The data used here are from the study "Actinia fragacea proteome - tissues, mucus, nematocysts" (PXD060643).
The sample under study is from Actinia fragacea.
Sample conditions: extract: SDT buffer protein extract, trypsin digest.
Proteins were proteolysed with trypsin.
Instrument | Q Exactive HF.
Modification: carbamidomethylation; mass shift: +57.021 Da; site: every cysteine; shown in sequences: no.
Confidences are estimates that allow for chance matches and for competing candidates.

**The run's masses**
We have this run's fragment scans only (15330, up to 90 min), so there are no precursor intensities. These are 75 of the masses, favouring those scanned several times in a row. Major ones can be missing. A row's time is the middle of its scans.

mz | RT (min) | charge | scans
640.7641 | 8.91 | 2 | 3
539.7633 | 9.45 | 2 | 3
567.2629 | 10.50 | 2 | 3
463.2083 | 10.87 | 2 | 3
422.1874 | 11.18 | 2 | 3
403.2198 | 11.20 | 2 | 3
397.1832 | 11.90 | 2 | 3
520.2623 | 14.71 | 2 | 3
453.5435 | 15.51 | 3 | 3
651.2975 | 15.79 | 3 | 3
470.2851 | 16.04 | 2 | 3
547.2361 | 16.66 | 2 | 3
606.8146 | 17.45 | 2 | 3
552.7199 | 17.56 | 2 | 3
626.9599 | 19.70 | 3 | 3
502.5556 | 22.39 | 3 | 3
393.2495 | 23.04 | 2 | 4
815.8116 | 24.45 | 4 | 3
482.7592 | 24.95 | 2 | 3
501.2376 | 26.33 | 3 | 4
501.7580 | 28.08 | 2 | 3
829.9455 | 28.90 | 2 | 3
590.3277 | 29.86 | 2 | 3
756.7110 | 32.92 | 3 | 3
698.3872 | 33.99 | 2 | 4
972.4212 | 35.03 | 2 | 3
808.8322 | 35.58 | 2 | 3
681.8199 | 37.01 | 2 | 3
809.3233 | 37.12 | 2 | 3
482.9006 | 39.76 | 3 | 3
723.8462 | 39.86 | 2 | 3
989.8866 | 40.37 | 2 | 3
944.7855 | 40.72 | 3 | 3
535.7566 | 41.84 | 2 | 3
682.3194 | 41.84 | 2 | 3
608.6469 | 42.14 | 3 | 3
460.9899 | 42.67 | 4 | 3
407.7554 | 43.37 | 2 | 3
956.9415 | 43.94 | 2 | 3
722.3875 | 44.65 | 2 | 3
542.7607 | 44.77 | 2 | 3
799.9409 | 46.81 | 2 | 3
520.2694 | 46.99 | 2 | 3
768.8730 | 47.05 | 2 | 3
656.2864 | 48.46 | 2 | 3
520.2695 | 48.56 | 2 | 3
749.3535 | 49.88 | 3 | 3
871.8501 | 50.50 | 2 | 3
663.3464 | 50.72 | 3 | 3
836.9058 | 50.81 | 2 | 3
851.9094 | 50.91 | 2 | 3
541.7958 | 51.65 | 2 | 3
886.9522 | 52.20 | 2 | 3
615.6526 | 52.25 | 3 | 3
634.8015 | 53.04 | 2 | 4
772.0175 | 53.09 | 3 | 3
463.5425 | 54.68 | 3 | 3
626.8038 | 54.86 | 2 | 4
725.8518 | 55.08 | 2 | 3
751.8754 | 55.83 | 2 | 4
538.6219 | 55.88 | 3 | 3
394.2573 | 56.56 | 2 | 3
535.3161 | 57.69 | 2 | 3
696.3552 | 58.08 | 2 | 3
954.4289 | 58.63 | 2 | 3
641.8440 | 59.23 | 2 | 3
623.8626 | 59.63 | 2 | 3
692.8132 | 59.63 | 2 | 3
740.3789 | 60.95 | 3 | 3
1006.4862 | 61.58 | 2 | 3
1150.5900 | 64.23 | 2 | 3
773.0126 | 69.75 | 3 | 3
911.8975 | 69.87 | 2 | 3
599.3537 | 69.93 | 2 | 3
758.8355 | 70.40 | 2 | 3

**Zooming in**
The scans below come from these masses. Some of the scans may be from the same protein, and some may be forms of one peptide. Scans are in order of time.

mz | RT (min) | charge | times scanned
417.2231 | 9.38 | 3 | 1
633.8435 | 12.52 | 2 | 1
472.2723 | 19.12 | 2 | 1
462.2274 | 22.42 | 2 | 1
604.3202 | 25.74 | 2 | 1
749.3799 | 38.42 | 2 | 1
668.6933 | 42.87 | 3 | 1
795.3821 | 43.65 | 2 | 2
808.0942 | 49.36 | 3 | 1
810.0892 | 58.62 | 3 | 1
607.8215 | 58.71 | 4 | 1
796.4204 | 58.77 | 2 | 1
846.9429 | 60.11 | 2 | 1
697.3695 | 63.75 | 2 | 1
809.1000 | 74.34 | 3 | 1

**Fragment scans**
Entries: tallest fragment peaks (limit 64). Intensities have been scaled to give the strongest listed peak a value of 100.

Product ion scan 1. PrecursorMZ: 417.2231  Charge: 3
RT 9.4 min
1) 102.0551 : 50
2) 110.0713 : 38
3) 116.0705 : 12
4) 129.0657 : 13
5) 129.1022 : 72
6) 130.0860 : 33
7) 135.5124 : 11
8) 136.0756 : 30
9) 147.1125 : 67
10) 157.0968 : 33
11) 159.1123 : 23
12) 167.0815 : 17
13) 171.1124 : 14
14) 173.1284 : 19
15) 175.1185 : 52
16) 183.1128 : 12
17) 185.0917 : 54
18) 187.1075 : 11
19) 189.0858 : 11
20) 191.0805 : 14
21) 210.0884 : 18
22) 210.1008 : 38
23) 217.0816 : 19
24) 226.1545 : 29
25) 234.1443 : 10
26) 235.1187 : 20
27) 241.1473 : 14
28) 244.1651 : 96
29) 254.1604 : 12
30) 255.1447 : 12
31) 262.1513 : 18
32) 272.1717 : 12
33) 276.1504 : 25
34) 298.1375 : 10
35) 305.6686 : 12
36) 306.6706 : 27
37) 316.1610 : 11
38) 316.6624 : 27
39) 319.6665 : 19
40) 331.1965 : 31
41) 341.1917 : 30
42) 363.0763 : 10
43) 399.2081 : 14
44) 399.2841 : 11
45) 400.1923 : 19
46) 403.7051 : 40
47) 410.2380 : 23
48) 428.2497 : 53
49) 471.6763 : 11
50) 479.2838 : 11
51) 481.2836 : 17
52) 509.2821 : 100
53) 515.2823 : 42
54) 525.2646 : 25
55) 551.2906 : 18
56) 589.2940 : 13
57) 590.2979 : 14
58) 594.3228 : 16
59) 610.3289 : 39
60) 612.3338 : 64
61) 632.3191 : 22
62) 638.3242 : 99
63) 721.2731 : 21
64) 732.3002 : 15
Interpreted peaks: 102.0551: Imm-E; 129.1022: y1-H2O; 130.0860: y1-NH3; 147.1125: y1; 157.0968: a2; 167.0815: b2-H2O; 185.0917: b2; 226.1545: y2-H2O; 244.1651: y2; 254.1604: internal-PR; 255.1447: b5²⁺; 298.1375: internal-PAE; 306.6706: y6²⁺; 319.6665: b6²⁺; 331.1965: y3; 341.1917: b3; 410.2380: y4-H2O; 428.2497: y4; 481.2836: a5; 509.2821: b5; 515.2823: y5; 551.2906: internal-PRPAE; 594.3228: y6-H2O; 610.3289: a6; 612.3338: y6; 638.3242: b6
Candidate: SPRPAEPSPSPK
Est. probability: 0.99

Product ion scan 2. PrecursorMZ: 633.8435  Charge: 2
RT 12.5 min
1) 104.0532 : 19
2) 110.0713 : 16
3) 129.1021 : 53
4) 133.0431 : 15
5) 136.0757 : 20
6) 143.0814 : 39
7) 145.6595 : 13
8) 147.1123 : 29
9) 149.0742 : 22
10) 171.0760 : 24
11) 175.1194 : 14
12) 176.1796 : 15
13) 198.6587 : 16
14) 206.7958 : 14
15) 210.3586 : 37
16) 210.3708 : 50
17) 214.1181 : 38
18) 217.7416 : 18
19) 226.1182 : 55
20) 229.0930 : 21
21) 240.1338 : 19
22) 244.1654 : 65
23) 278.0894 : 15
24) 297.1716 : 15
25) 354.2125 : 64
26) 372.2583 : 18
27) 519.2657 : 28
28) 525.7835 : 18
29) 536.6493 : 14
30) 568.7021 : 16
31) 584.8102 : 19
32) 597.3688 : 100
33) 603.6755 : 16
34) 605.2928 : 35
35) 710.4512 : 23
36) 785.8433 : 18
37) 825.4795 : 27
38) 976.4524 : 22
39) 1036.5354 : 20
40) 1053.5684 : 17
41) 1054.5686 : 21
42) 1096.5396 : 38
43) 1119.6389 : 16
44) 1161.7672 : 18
Interpreted peaks: 129.1021: y1-H2O; 147.1123: y1; 214.1181: b2; 244.1654: y2; 354.2125: internal-PQK; 372.2583: y3; 597.3688: y5; 710.4512: y6; 825.4795: y7; 1036.5354: y9-NH3; 1053.5684: y9; 1054.5686: y9 isotope
Candidate: VNNNDLPQKPK
Est. probability: 0.99

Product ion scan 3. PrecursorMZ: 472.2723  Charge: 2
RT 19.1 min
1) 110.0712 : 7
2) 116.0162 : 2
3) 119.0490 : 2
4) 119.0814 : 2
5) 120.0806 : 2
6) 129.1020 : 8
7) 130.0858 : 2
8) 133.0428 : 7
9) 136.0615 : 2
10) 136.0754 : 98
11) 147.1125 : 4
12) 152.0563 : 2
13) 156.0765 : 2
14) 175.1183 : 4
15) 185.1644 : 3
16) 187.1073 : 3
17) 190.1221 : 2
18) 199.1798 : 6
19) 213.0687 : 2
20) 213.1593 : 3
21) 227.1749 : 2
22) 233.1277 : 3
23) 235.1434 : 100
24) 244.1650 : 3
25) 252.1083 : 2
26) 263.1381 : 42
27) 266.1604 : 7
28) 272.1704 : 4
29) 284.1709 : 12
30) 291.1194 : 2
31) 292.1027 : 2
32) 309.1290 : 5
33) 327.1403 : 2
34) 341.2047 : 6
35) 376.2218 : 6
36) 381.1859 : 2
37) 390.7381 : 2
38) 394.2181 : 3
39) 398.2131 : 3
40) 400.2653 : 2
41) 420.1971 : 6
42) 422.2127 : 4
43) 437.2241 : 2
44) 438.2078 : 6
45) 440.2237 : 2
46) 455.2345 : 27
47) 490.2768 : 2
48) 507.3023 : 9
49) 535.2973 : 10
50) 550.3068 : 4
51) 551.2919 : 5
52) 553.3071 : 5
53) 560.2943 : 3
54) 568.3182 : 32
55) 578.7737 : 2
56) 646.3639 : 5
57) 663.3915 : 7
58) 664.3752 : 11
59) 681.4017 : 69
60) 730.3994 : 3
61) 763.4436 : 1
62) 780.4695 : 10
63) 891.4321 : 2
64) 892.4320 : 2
Interpreted peaks: 110.0712: Imm-H; 129.1020: y1-H2O; 130.0858: y1-NH3; 136.0754: Imm-Y; 147.1125: y1; 185.1644: internal-VL-CO; 199.1798: internal-LI-CO; 213.1593: internal-VL; 227.1749: internal-LI; 235.1434: a2; 252.1083: internal-NH; 263.1381: b2; 266.1604: y2-H2O; 284.1709: y2; 309.1290: internal-GNH; 341.2047: y6²⁺; 376.2218: b3; 381.1859: y3-NH3; 390.7381: y7²⁺; 398.2131: y3; 422.2127: internal-IGNH; 437.2241: y4-H2O; 438.2078: y4-NH3; 455.2345: y4; 551.2919: y5-NH3; 568.3182: y5; 664.3752: y6-NH3; 681.4017: y6; 763.4436: y7-NH3; 780.4695: y7
Candidate: YVLIGNHK
Est. probability: 0.99

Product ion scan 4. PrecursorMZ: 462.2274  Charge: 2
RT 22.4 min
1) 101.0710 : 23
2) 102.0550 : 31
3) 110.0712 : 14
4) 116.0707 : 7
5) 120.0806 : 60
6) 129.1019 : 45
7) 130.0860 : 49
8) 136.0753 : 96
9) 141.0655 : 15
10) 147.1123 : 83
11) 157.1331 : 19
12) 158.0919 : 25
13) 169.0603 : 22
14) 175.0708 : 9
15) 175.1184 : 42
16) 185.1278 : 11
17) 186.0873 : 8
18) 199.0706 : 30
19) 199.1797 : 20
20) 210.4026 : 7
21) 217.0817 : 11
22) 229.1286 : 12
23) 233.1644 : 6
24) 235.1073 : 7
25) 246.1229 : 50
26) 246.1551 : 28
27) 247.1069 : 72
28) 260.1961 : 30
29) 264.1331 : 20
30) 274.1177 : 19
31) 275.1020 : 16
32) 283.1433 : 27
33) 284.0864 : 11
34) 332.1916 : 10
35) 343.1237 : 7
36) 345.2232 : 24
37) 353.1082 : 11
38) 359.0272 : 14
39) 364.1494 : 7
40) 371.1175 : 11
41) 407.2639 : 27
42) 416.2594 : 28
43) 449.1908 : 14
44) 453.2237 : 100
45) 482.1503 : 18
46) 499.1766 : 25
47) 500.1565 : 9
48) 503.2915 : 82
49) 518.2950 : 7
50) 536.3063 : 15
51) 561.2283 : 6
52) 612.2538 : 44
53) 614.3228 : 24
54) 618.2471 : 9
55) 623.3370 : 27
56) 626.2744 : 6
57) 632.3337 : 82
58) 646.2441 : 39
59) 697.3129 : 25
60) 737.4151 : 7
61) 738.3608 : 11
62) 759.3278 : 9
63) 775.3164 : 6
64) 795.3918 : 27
Interpreted peaks: 101.0710: a1; 102.0550: Imm-E; 120.0806: Imm-F; 129.1019: y1-H2O; 130.0860: y1-NH3; 147.1123: y1; 158.0919: a2; 169.0603: b2-NH3; 186.0873: b2; 260.1961: y2; 284.0864: b3-NH3; 364.1494: internal-SEF; 371.1175: b4-NH3; 407.2639: y3; 453.2237: parent-H2O²⁺; 499.1766: b5-H2O; 500.1565: b5-NH3; 518.2950: y4-H2O; 536.3063: y4; 623.3370: y5; 646.2441: b6-H2O; 738.3608: y6; 759.3278: b7-H2O; 795.3918: y7
Candidate: QGDSEFLK
Est. probability: 0.99

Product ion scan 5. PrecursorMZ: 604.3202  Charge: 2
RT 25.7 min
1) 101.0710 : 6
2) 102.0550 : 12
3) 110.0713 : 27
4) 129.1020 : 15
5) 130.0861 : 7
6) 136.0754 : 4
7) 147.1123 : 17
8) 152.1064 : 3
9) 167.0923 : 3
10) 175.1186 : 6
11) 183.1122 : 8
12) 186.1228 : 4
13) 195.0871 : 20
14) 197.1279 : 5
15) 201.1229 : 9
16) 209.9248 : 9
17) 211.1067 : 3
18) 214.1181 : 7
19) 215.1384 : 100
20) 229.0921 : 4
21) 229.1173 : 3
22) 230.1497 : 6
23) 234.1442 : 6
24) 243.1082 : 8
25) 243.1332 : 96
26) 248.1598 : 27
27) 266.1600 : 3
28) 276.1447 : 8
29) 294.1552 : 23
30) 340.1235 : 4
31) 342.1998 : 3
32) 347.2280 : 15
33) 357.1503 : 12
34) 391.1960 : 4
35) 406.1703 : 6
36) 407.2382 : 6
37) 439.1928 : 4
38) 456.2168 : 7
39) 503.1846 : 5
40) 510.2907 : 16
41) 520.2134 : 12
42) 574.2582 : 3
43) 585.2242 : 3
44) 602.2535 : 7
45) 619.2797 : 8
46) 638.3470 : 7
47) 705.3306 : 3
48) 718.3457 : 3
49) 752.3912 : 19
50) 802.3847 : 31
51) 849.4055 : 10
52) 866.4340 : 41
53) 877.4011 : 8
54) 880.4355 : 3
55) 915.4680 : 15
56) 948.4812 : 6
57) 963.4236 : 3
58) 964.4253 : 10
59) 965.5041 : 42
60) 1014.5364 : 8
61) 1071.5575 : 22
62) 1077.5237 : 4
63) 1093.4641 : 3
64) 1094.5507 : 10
Interpreted peaks: 101.0710: Imm-Q; 102.0550: Imm-E; 129.1020: y1-H2O; 130.0861: y1-NH3; 136.0754: Imm-Y; 147.1123: y1; 183.1122: internal-VT-H2O; 186.1228: internal-VN-CO; 201.1229: internal-VT; 211.1067: internal-EV-H2O; 214.1181: internal-VN; 215.1384: a2; 229.0921: internal-NN; 229.1173: internal-EV; 230.1497: y2-H2O; 243.1082: internal-NQ; 243.1332: b2; 248.1598: y2; 342.1998: b3; 347.2280: y3; 357.1503: internal-NNQ; 391.1960: internal-QYV; 406.1703: internal-NQY; 456.2168: internal-VNNQ; 510.2907: y4; 520.2134: internal-NNQY; 638.3470: y5; 752.3912: y6; 849.4055: y7-NH3; 866.4340: y7; 948.4812: y8-NH3; 965.5041: y8; 1077.5237: y9-NH3; 1094.5507: y9
Candidate: LEVNNQYVTK
Est. probability: 0.99

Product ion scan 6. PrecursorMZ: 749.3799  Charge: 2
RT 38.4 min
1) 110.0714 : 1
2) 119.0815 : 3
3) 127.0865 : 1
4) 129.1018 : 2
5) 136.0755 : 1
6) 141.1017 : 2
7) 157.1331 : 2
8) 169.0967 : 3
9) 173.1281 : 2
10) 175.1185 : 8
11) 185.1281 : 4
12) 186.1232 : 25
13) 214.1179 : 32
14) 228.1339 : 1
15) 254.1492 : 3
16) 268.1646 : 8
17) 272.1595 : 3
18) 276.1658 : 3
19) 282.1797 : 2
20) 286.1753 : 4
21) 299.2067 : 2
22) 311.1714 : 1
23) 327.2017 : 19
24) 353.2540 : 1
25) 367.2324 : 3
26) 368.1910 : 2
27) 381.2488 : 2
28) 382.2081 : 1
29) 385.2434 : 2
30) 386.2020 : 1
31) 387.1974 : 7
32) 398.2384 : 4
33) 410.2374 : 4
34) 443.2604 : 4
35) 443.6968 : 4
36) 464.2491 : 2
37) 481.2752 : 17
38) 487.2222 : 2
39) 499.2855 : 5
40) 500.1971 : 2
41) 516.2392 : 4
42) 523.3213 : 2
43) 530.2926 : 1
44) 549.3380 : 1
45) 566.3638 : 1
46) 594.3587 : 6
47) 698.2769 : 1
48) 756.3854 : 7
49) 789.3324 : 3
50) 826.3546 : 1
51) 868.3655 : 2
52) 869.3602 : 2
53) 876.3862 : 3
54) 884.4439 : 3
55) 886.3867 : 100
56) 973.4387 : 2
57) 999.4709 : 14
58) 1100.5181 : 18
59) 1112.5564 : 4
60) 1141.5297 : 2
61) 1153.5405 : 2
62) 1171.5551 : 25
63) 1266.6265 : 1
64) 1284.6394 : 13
Interpreted peaks: 157.1331: internal-IA-CO; 175.1185: y1; 185.1281: internal-IA; 186.1232: a2; 214.1179: b2; 268.1646: internal-IPG; 286.1753: internal-IAT; 299.2067: a3; 327.2017: b3; 385.2434: internal-VIAT; 387.1974: y3; 398.2384: b4; 443.6968: y8²⁺; 481.2752: b5-H2O; 499.2855: b5; 500.1971: internal-PGSEE; 516.2392: y4; 594.3587: b6-H2O; 789.3324: y7; 869.3602: y8-NH3; 886.3867: y8; 999.4709: y9; 1100.5181: y10; 1153.5405: y11-H2O; 1171.5551: y11; 1266.6265: y12-H2O; 1284.6394: y12
Candidate: NVIATIPGSEEPDR
Est. probability: 0.99

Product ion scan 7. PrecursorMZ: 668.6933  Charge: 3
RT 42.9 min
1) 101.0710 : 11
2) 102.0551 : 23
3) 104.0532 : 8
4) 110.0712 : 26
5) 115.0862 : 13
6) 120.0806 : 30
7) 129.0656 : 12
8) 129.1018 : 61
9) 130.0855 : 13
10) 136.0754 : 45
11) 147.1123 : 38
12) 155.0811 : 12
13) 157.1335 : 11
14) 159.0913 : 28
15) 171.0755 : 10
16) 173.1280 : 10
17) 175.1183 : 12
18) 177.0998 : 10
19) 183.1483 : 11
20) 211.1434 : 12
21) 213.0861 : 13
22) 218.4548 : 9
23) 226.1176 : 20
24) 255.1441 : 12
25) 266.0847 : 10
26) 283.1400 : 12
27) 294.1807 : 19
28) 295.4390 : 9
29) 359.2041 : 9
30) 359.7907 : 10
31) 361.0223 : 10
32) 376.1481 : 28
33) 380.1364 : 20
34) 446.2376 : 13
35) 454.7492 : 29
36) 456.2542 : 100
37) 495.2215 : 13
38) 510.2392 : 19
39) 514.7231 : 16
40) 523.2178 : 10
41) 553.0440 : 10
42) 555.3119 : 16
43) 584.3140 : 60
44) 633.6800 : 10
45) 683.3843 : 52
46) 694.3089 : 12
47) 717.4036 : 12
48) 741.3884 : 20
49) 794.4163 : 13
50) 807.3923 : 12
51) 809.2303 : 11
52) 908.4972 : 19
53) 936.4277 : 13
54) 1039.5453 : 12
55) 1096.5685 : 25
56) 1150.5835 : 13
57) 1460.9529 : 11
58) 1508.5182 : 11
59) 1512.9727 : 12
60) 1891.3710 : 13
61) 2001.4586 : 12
Interpreted peaks: 101.0710: Imm-Q; 102.0551: Imm-E; 159.0913: Imm-W; 175.1183: y1; 226.1176: internal-AGP; 255.1441: y2-NH3; 283.1400: internal-GPQ; 359.2041: y3; 446.2376: y8-NH3²⁺; 454.7492: y8²⁺; 456.2542: y4; 555.3119: b5; 584.3140: y5; 683.3843: y6; 741.3884: b6; 794.4163: y7-NH3; 908.4972: y8; 1039.5453: b10; 1096.5685: b11; 1150.5835: y12
Candidate: KSEPIWLGGAGPQVQPSPR
Est. probability: 0.99

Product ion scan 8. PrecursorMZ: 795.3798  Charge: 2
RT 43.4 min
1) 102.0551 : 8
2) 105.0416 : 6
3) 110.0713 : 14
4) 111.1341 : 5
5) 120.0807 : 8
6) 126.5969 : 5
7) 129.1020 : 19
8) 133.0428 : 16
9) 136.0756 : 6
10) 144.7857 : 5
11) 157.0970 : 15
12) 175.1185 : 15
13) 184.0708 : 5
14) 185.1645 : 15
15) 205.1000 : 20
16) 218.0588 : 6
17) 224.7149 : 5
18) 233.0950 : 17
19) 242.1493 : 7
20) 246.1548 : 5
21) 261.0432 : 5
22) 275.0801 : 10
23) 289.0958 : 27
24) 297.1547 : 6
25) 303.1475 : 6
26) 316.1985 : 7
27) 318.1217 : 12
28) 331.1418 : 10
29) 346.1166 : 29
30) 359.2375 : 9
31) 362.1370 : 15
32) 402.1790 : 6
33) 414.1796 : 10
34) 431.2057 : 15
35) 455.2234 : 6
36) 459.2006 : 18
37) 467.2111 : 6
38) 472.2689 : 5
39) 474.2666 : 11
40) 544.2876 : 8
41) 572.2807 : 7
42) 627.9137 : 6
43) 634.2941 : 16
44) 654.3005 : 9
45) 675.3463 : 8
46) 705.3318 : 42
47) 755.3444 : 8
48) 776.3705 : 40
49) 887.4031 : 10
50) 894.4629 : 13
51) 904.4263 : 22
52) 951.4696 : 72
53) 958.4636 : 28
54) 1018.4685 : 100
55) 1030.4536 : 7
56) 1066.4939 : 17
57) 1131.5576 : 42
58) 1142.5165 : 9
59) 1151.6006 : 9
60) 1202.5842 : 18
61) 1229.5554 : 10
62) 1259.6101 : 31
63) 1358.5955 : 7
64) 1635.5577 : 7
Interpreted peaks: 133.0428: Imm-C(cam); 175.1185: y1; 242.1493: internal-AAV; 246.1548: y2; 289.0958: internal-GCA; 303.1475: a3; 331.1418: b3; 359.2375: y3; 402.1790: b4; 474.2666: y4; 544.2876: a6; 572.2807: b6; 634.2941: y5; 705.3318: y6; 776.3705: y7; 887.4031: y8-NH3; 904.4263: y8; 1018.4685: y9; 1259.6101: y12
Candidate: IGCAAVNQAACDLAR
Est. probability: 0.75

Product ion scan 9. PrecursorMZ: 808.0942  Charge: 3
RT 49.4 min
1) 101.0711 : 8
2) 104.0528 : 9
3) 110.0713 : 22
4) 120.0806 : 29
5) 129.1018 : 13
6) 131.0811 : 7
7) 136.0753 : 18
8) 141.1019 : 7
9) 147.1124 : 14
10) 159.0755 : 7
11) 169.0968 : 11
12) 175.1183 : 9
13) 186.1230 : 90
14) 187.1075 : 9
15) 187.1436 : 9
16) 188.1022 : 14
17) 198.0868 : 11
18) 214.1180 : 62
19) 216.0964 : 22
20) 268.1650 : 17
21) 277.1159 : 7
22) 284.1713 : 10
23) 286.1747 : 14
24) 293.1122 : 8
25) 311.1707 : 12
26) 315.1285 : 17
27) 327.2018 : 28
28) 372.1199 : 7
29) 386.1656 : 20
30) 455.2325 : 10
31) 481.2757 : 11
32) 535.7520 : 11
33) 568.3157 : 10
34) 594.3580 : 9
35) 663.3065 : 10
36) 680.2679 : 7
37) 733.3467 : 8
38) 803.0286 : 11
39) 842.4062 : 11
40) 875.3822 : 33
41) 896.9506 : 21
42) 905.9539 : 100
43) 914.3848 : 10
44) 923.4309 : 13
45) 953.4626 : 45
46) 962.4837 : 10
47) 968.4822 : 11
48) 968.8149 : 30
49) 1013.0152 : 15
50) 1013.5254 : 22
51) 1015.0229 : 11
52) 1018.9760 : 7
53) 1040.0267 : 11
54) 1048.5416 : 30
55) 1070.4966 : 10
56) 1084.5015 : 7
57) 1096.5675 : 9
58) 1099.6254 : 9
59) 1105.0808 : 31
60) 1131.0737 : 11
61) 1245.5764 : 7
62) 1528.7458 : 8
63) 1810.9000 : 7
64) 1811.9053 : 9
Compared with scan 6, the neutral mass is about 924.52 Da heavier. The peaks in common include scan 6's b2 and b3. Moved by the same mass, divided by the ion's charge: scan 6's y1 to 1099.6254 (y9 here), y8 to 1810.9000 (y16 here), y8²⁺ to 905.9539 (y16²⁺ here).
Interpreted peaks: 110.0713: Imm-H; 129.1018: y1-H2O; 136.0753: Imm-Y; 147.1124: y1; 186.1230: a2; 214.1180: b2; 268.1650: internal-IPG; 284.1713: y2; 286.1747: internal-IAT; 327.2018: b3; 455.2325: y4; 481.2757: b5-H2O; 568.3157: y5; 594.3580: b6-H2O; 896.9506: y16-H2O²⁺; 905.9539: y16²⁺; 962.4837: y17²⁺; 1013.0152: y18²⁺; 1013.5254: y18²⁺ isotope; 1040.0267: y19-NH3²⁺; 1048.5416: y19²⁺; 1096.5675: y20-NH3²⁺; 1099.6254: y9; 1105.0808: y20²⁺; 1810.9000: y16; 1811.9053: y16 isotope
Candidate: NVIATIPGSEEPDRYVLIGNHK
Est. probability: 0.90

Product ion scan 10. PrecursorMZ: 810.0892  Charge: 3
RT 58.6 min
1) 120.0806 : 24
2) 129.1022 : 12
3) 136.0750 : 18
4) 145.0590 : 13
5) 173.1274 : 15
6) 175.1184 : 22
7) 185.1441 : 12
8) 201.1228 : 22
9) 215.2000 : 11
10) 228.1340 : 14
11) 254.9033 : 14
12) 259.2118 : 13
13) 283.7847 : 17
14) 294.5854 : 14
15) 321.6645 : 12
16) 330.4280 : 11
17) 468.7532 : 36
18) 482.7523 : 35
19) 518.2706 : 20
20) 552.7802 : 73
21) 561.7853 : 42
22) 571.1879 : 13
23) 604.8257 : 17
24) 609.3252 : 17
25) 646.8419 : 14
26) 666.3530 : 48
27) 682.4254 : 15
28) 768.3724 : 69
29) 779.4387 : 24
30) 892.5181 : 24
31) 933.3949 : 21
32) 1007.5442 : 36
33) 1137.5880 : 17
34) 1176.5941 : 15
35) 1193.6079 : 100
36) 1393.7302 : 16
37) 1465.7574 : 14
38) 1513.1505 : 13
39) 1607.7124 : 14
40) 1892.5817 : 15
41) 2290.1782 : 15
Interpreted peaks: 120.0806: Imm-F; 136.0750: Imm-Y; 173.1274: internal-SI-CO; 175.1184: y1; 201.1228: internal-SI; 482.7523: b8²⁺; 518.2706: b9²⁺; 552.7802: b10-H2O²⁺; 561.7853: b10²⁺; 609.3252: b11-H2O²⁺; 646.8419: b12²⁺; 666.3530: y5; 768.3724: b6; 779.4387: y6; 892.5181: y7; 1007.5442: y8; 1176.5941: y10-NH3; 1193.6079: y10; 1393.7302: y12
Candidate: FTERPHPVASIGEDLITNYIR
Est. probability: 0.99

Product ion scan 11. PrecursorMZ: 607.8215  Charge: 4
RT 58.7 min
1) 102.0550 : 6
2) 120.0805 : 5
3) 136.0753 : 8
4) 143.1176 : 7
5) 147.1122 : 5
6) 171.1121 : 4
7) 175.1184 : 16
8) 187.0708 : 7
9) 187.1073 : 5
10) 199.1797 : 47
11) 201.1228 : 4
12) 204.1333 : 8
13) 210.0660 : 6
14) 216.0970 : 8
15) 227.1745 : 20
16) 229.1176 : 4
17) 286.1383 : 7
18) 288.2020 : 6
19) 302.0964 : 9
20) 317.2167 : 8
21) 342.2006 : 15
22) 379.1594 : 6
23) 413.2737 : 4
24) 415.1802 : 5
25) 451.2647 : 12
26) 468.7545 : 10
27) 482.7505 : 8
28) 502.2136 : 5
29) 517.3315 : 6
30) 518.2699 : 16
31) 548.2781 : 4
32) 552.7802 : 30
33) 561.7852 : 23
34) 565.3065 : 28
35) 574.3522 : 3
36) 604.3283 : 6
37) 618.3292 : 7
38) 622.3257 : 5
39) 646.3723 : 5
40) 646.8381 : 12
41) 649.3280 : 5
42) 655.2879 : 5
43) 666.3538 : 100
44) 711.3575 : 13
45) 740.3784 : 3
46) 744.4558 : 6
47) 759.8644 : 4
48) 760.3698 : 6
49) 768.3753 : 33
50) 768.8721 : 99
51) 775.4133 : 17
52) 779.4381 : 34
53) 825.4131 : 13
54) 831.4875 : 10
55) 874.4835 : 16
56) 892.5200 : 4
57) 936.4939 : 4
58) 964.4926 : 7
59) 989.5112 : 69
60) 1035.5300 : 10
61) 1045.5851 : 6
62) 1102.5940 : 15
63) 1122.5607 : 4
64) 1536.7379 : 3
The same neutral mass as scan 10, at another charge and at about the same time. The peaks in common include that scan's b8²⁺, b9²⁺, b10²⁺, b12²⁺, y1, y5, y6 and y7.
Interpreted peaks: 102.0550: Imm-E; 120.0805: Imm-F; 136.0753: Imm-Y; 143.1176: internal-VA-CO; 171.1121: internal-VA; 175.1184: y1; 187.0708: internal-GE; 201.1228: internal-SI; 216.0970: internal-TN; 229.1176: internal-DL; 288.2020: y2; 302.0964: internal-GED; 379.1594: internal-TNY; 415.1802: internal-IGED; 451.2647: y3; 482.7505: b8²⁺; 518.2699: b9²⁺; 548.2781: y4-NH3; 552.7802: b10-H2O²⁺; 561.7852: b10²⁺; 565.3065: y4; 618.3292: b11²⁺; 646.8381: b12²⁺; 649.3280: y5-NH3; 666.3538: y5; 711.3575: b13²⁺; 740.3784: a6; 759.8644: b14-H2O²⁺; 760.3698: b14-H2O²⁺ isotope; 768.3753: b6; 768.8721: b14²⁺; 779.4381: y6; 825.4131: b15²⁺; 892.5200: y7; 964.4926: b8; 1035.5300: b9; 1122.5607: b10; 1536.7379: b14
Candidate: FTERPHPVASIGEDLITNYIR
Est. probability: 0.99
Another precursor seems to contribute: ILDVEESLLGK [z=2] - 147.1122: y1; 204.1333: y2; 227.1745: b2; 317.2167: y3; 342.2006: b3; 517.3315: y5; 646.3723: y6; 775.4133: y7; 874.4835: y8; 989.5112: y9; 1102.5940: y10

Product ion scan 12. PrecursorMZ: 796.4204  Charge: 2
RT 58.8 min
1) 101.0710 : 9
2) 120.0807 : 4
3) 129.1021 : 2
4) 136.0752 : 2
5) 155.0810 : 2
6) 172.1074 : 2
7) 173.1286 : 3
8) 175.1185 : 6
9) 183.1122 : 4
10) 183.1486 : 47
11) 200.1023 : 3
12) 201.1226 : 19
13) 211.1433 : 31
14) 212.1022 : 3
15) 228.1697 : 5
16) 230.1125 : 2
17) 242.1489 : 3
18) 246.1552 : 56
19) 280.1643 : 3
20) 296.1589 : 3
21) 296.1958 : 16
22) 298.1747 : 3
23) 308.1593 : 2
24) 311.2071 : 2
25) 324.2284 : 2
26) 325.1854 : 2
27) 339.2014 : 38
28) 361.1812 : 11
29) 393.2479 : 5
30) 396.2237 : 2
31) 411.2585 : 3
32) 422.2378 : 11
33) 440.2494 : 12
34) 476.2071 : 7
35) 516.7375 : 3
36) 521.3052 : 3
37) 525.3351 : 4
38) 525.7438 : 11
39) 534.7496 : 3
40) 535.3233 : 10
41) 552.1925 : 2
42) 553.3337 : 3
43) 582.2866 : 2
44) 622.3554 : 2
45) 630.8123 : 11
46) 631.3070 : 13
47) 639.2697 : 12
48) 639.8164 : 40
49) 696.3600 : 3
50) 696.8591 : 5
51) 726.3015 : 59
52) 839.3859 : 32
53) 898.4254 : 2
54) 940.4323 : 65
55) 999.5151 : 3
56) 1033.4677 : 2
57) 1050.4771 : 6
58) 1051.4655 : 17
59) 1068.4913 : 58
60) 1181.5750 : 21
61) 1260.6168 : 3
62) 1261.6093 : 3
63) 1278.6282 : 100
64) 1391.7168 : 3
Interpreted peaks: 101.0710: Imm-Q; 136.0752: Imm-Y; 173.1286: a2; 175.1185: y1; 183.1122: b2-H2O; 183.1486: internal-IP-CO; 201.1226: b2; 211.1433: internal-IP; 212.1022: internal-QT-H2O; 230.1125: internal-QT; 242.1489: internal-LQ; 246.1552: y2; 280.1643: internal-SIP-H2O; 296.1958: b3-H2O; 298.1747: internal-SIP; 324.2284: internal-IPL; 339.2014: internal-PLQ; 361.1812: y3; 393.2479: b4-H2O; 411.2585: b4; 440.2494: internal-PLQT; 476.2071: y4; 525.7438: y9-H2O²⁺; 534.7496: y9²⁺; 553.3337: internal-PLQTI; 582.2866: y10-H2O²⁺; 630.8123: y11-H2O²⁺; 631.3070: y11-NH3²⁺; 639.2697: y5; 639.8164: y11²⁺; 696.3600: y12²⁺; 696.8591: y12²⁺ isotope; 726.3015: y6; 839.3859: y7; 940.4323: y8; 1050.4771: y9-H2O; 1051.4655: y9-NH3; 1068.4913: y9; 1181.5750: y10; 1260.6168: y11-H2O; 1261.6093: y11-NH3; 1278.6282: y11; 1391.7168: y12
Candidate: LSIPLQTISYDDAR
Est. probability: 0.99

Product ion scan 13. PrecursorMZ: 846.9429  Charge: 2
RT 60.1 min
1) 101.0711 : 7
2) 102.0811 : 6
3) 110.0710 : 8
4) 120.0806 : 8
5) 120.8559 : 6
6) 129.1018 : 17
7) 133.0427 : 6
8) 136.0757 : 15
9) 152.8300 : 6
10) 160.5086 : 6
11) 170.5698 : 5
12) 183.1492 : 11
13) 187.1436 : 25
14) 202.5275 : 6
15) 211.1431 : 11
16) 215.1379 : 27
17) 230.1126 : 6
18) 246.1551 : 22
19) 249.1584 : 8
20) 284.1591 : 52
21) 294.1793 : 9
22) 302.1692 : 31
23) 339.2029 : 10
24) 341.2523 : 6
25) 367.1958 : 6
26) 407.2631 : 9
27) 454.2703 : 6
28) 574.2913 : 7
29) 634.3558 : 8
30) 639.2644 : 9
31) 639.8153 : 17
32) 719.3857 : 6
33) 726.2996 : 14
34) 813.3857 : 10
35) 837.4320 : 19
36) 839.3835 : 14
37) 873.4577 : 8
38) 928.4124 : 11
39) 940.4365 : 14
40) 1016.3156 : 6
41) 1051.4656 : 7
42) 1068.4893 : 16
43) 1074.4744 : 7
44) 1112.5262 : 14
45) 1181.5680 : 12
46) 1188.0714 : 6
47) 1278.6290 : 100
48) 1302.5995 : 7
Relative to scan 12, the neutral mass is about 101.05 Da heavier. Shared peaks include scan 12's y5, y6, y7, y8, y9, y10, y11 and y11²⁺. Moved by the same mass: that scan's b2 to 302.1692 (b3 here).
Interpreted peaks: 101.0711: Imm-Q; 136.0757: Imm-Y; 183.1492: internal-IP-CO; 187.1436: a2; 211.1431: internal-IP; 215.1379: b2; 230.1126: internal-QT; 246.1551: y2; 284.1591: b3-H2O; 302.1692: b3; 339.2029: internal-PLQ; 639.2644: y5; 639.8153: y11²⁺; 726.2996: y6; 839.3835: y7; 940.4365: y8; 1051.4656: y9-NH3; 1068.4893: y9; 1181.5680: y10; 1278.6290: y11
Candidate: TLSIPLQTISYDDAR
Est. probability: 0.99

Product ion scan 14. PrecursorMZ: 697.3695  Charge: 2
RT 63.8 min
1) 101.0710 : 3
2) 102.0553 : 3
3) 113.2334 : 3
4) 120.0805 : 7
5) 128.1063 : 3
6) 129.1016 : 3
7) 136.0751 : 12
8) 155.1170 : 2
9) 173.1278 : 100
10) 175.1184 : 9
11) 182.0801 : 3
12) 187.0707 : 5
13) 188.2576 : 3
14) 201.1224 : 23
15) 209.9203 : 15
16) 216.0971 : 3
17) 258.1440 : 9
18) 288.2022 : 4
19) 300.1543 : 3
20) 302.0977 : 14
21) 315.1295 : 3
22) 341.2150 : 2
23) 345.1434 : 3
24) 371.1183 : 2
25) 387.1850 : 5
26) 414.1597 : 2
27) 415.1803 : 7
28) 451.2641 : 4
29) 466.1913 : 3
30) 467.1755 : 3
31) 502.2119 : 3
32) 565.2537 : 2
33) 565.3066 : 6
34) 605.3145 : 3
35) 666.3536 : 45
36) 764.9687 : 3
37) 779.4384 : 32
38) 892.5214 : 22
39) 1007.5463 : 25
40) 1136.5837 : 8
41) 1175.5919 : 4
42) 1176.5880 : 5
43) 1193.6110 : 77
Compared with scan 10, the neutral mass is about 1034.52 Da lighter. Shared peaks include scan 10's y1, y5, y6, y7, y8 and y10.
Interpreted peaks: 102.0553: Imm-E; 136.0751: Imm-Y; 173.1278: a2; 175.1184: y1; 187.0707: internal-GE; 201.1224: b2; 216.0971: internal-TN; 258.1440: b3; 288.2022: y2; 300.1543: internal-IGE; 302.0977: internal-GED; 387.1850: b4; 415.1803: internal-IGED; 451.2641: y3; 502.2119: b5; 565.3066: y4; 666.3536: y5; 779.4384: y6; 892.5214: y7; 1007.5463: y8; 1136.5837: y9; 1175.5919: y10-H2O; 1176.5880: y10-NH3; 1193.6110: y10
Candidate: SIGEDLITNYIR
Est. probability: 0.99

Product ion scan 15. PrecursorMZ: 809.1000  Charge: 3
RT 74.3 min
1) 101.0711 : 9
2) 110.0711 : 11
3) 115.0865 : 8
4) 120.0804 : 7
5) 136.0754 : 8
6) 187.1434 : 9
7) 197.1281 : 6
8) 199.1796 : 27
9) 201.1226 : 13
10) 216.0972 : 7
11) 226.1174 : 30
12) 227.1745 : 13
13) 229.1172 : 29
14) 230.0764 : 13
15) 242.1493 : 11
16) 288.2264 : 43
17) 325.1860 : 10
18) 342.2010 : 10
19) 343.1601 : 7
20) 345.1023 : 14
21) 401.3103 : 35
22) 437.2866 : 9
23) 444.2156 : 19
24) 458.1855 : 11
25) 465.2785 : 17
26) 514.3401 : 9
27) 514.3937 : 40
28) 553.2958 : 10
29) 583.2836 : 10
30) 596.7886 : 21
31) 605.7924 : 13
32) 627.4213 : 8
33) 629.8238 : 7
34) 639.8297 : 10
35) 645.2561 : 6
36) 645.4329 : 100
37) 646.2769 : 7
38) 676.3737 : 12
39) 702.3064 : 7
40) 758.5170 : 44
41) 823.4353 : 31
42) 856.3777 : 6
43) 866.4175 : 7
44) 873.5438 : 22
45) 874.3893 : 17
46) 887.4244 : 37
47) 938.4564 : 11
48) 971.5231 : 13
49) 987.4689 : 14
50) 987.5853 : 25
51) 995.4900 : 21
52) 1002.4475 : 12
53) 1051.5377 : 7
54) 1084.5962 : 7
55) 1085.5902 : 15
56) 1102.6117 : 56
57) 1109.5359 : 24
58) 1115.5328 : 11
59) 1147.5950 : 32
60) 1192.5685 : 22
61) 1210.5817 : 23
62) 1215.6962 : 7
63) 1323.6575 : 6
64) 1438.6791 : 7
Interpreted peaks: no assignments
Candidate: no reliable match

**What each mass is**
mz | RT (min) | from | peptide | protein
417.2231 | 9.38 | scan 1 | SPRPAEPSPSPK | Uncharacterized protein LOC116288480 isoform X1 (A0A6P8H6L8)
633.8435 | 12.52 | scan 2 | VNNNDLPQKPK | Uncharacterized protein LOC116288480 isoform X1 (A0A6P8H6L8)
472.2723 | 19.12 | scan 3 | YVLIGNHK | Aminopeptidase NAALADL1-like (A0A6P8HXE0)
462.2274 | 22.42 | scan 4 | QGDSEFLK | Uncharacterized protein LOC116288480 isoform X1 (A0A6P8H6L8)
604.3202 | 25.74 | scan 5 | LEVNNQYVTK | a variant or close relative of Aminopeptidase NAALADL1-like (A0A6P8HXE0)
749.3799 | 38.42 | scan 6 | NVIATIPGSEEPDR | Aminopeptidase NAALADL1-like (A0A6P8HXE0)
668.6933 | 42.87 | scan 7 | KSEPIWLGGAGPQVQPSPR | Uncharacterized protein LOC116288480 isoform X1 (A0A6P8H6L8)
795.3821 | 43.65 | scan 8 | IGCAAVNQAACDLAR (uncertain) | -
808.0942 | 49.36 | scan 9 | NVIATIPGSEEPDRYVLIGNHK | Aminopeptidase NAALADL1-like (A0A6P8HXE0)
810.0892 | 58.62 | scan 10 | FTERPHPVASIGEDLITNYIR | Aminopeptidase NAALADL1-like (A0A6P8HXE0)
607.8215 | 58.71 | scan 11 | FTERPHPVASIGEDLITNYIR | Aminopeptidase NAALADL1-like (A0A6P8HXE0)
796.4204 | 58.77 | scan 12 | LSIPLQTISYDDAR | Aminopeptidase NAALADL1-like (A0A6P8HXE0)
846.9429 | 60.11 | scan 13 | TLSIPLQTISYDDAR | Aminopeptidase NAALADL1-like (A0A6P8HXE0)
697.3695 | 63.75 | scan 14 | SIGEDLITNYIR | Aminopeptidase NAALADL1-like (A0A6P8HXE0)
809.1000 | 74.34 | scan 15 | no label | -

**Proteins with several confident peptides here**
- Scans 1, 2, 4 and 7: 4 peptides of Uncharacterized protein LOC116288480 isoform X1 (LOC116288480, A0A6P8H6L8, Actinia tenebrosa). These scans cover residues 70-81, 96-106, 173-180 and 332-350 of its 366 residues.
- Scans 3, 5, 6, 9, 10, 11, 12, 13 and 14: 8 peptides of Aminopeptidase NAALADL1-like (LOC116297040, A0A6P8HXE0, Actinia tenebrosa) or of its close relatives.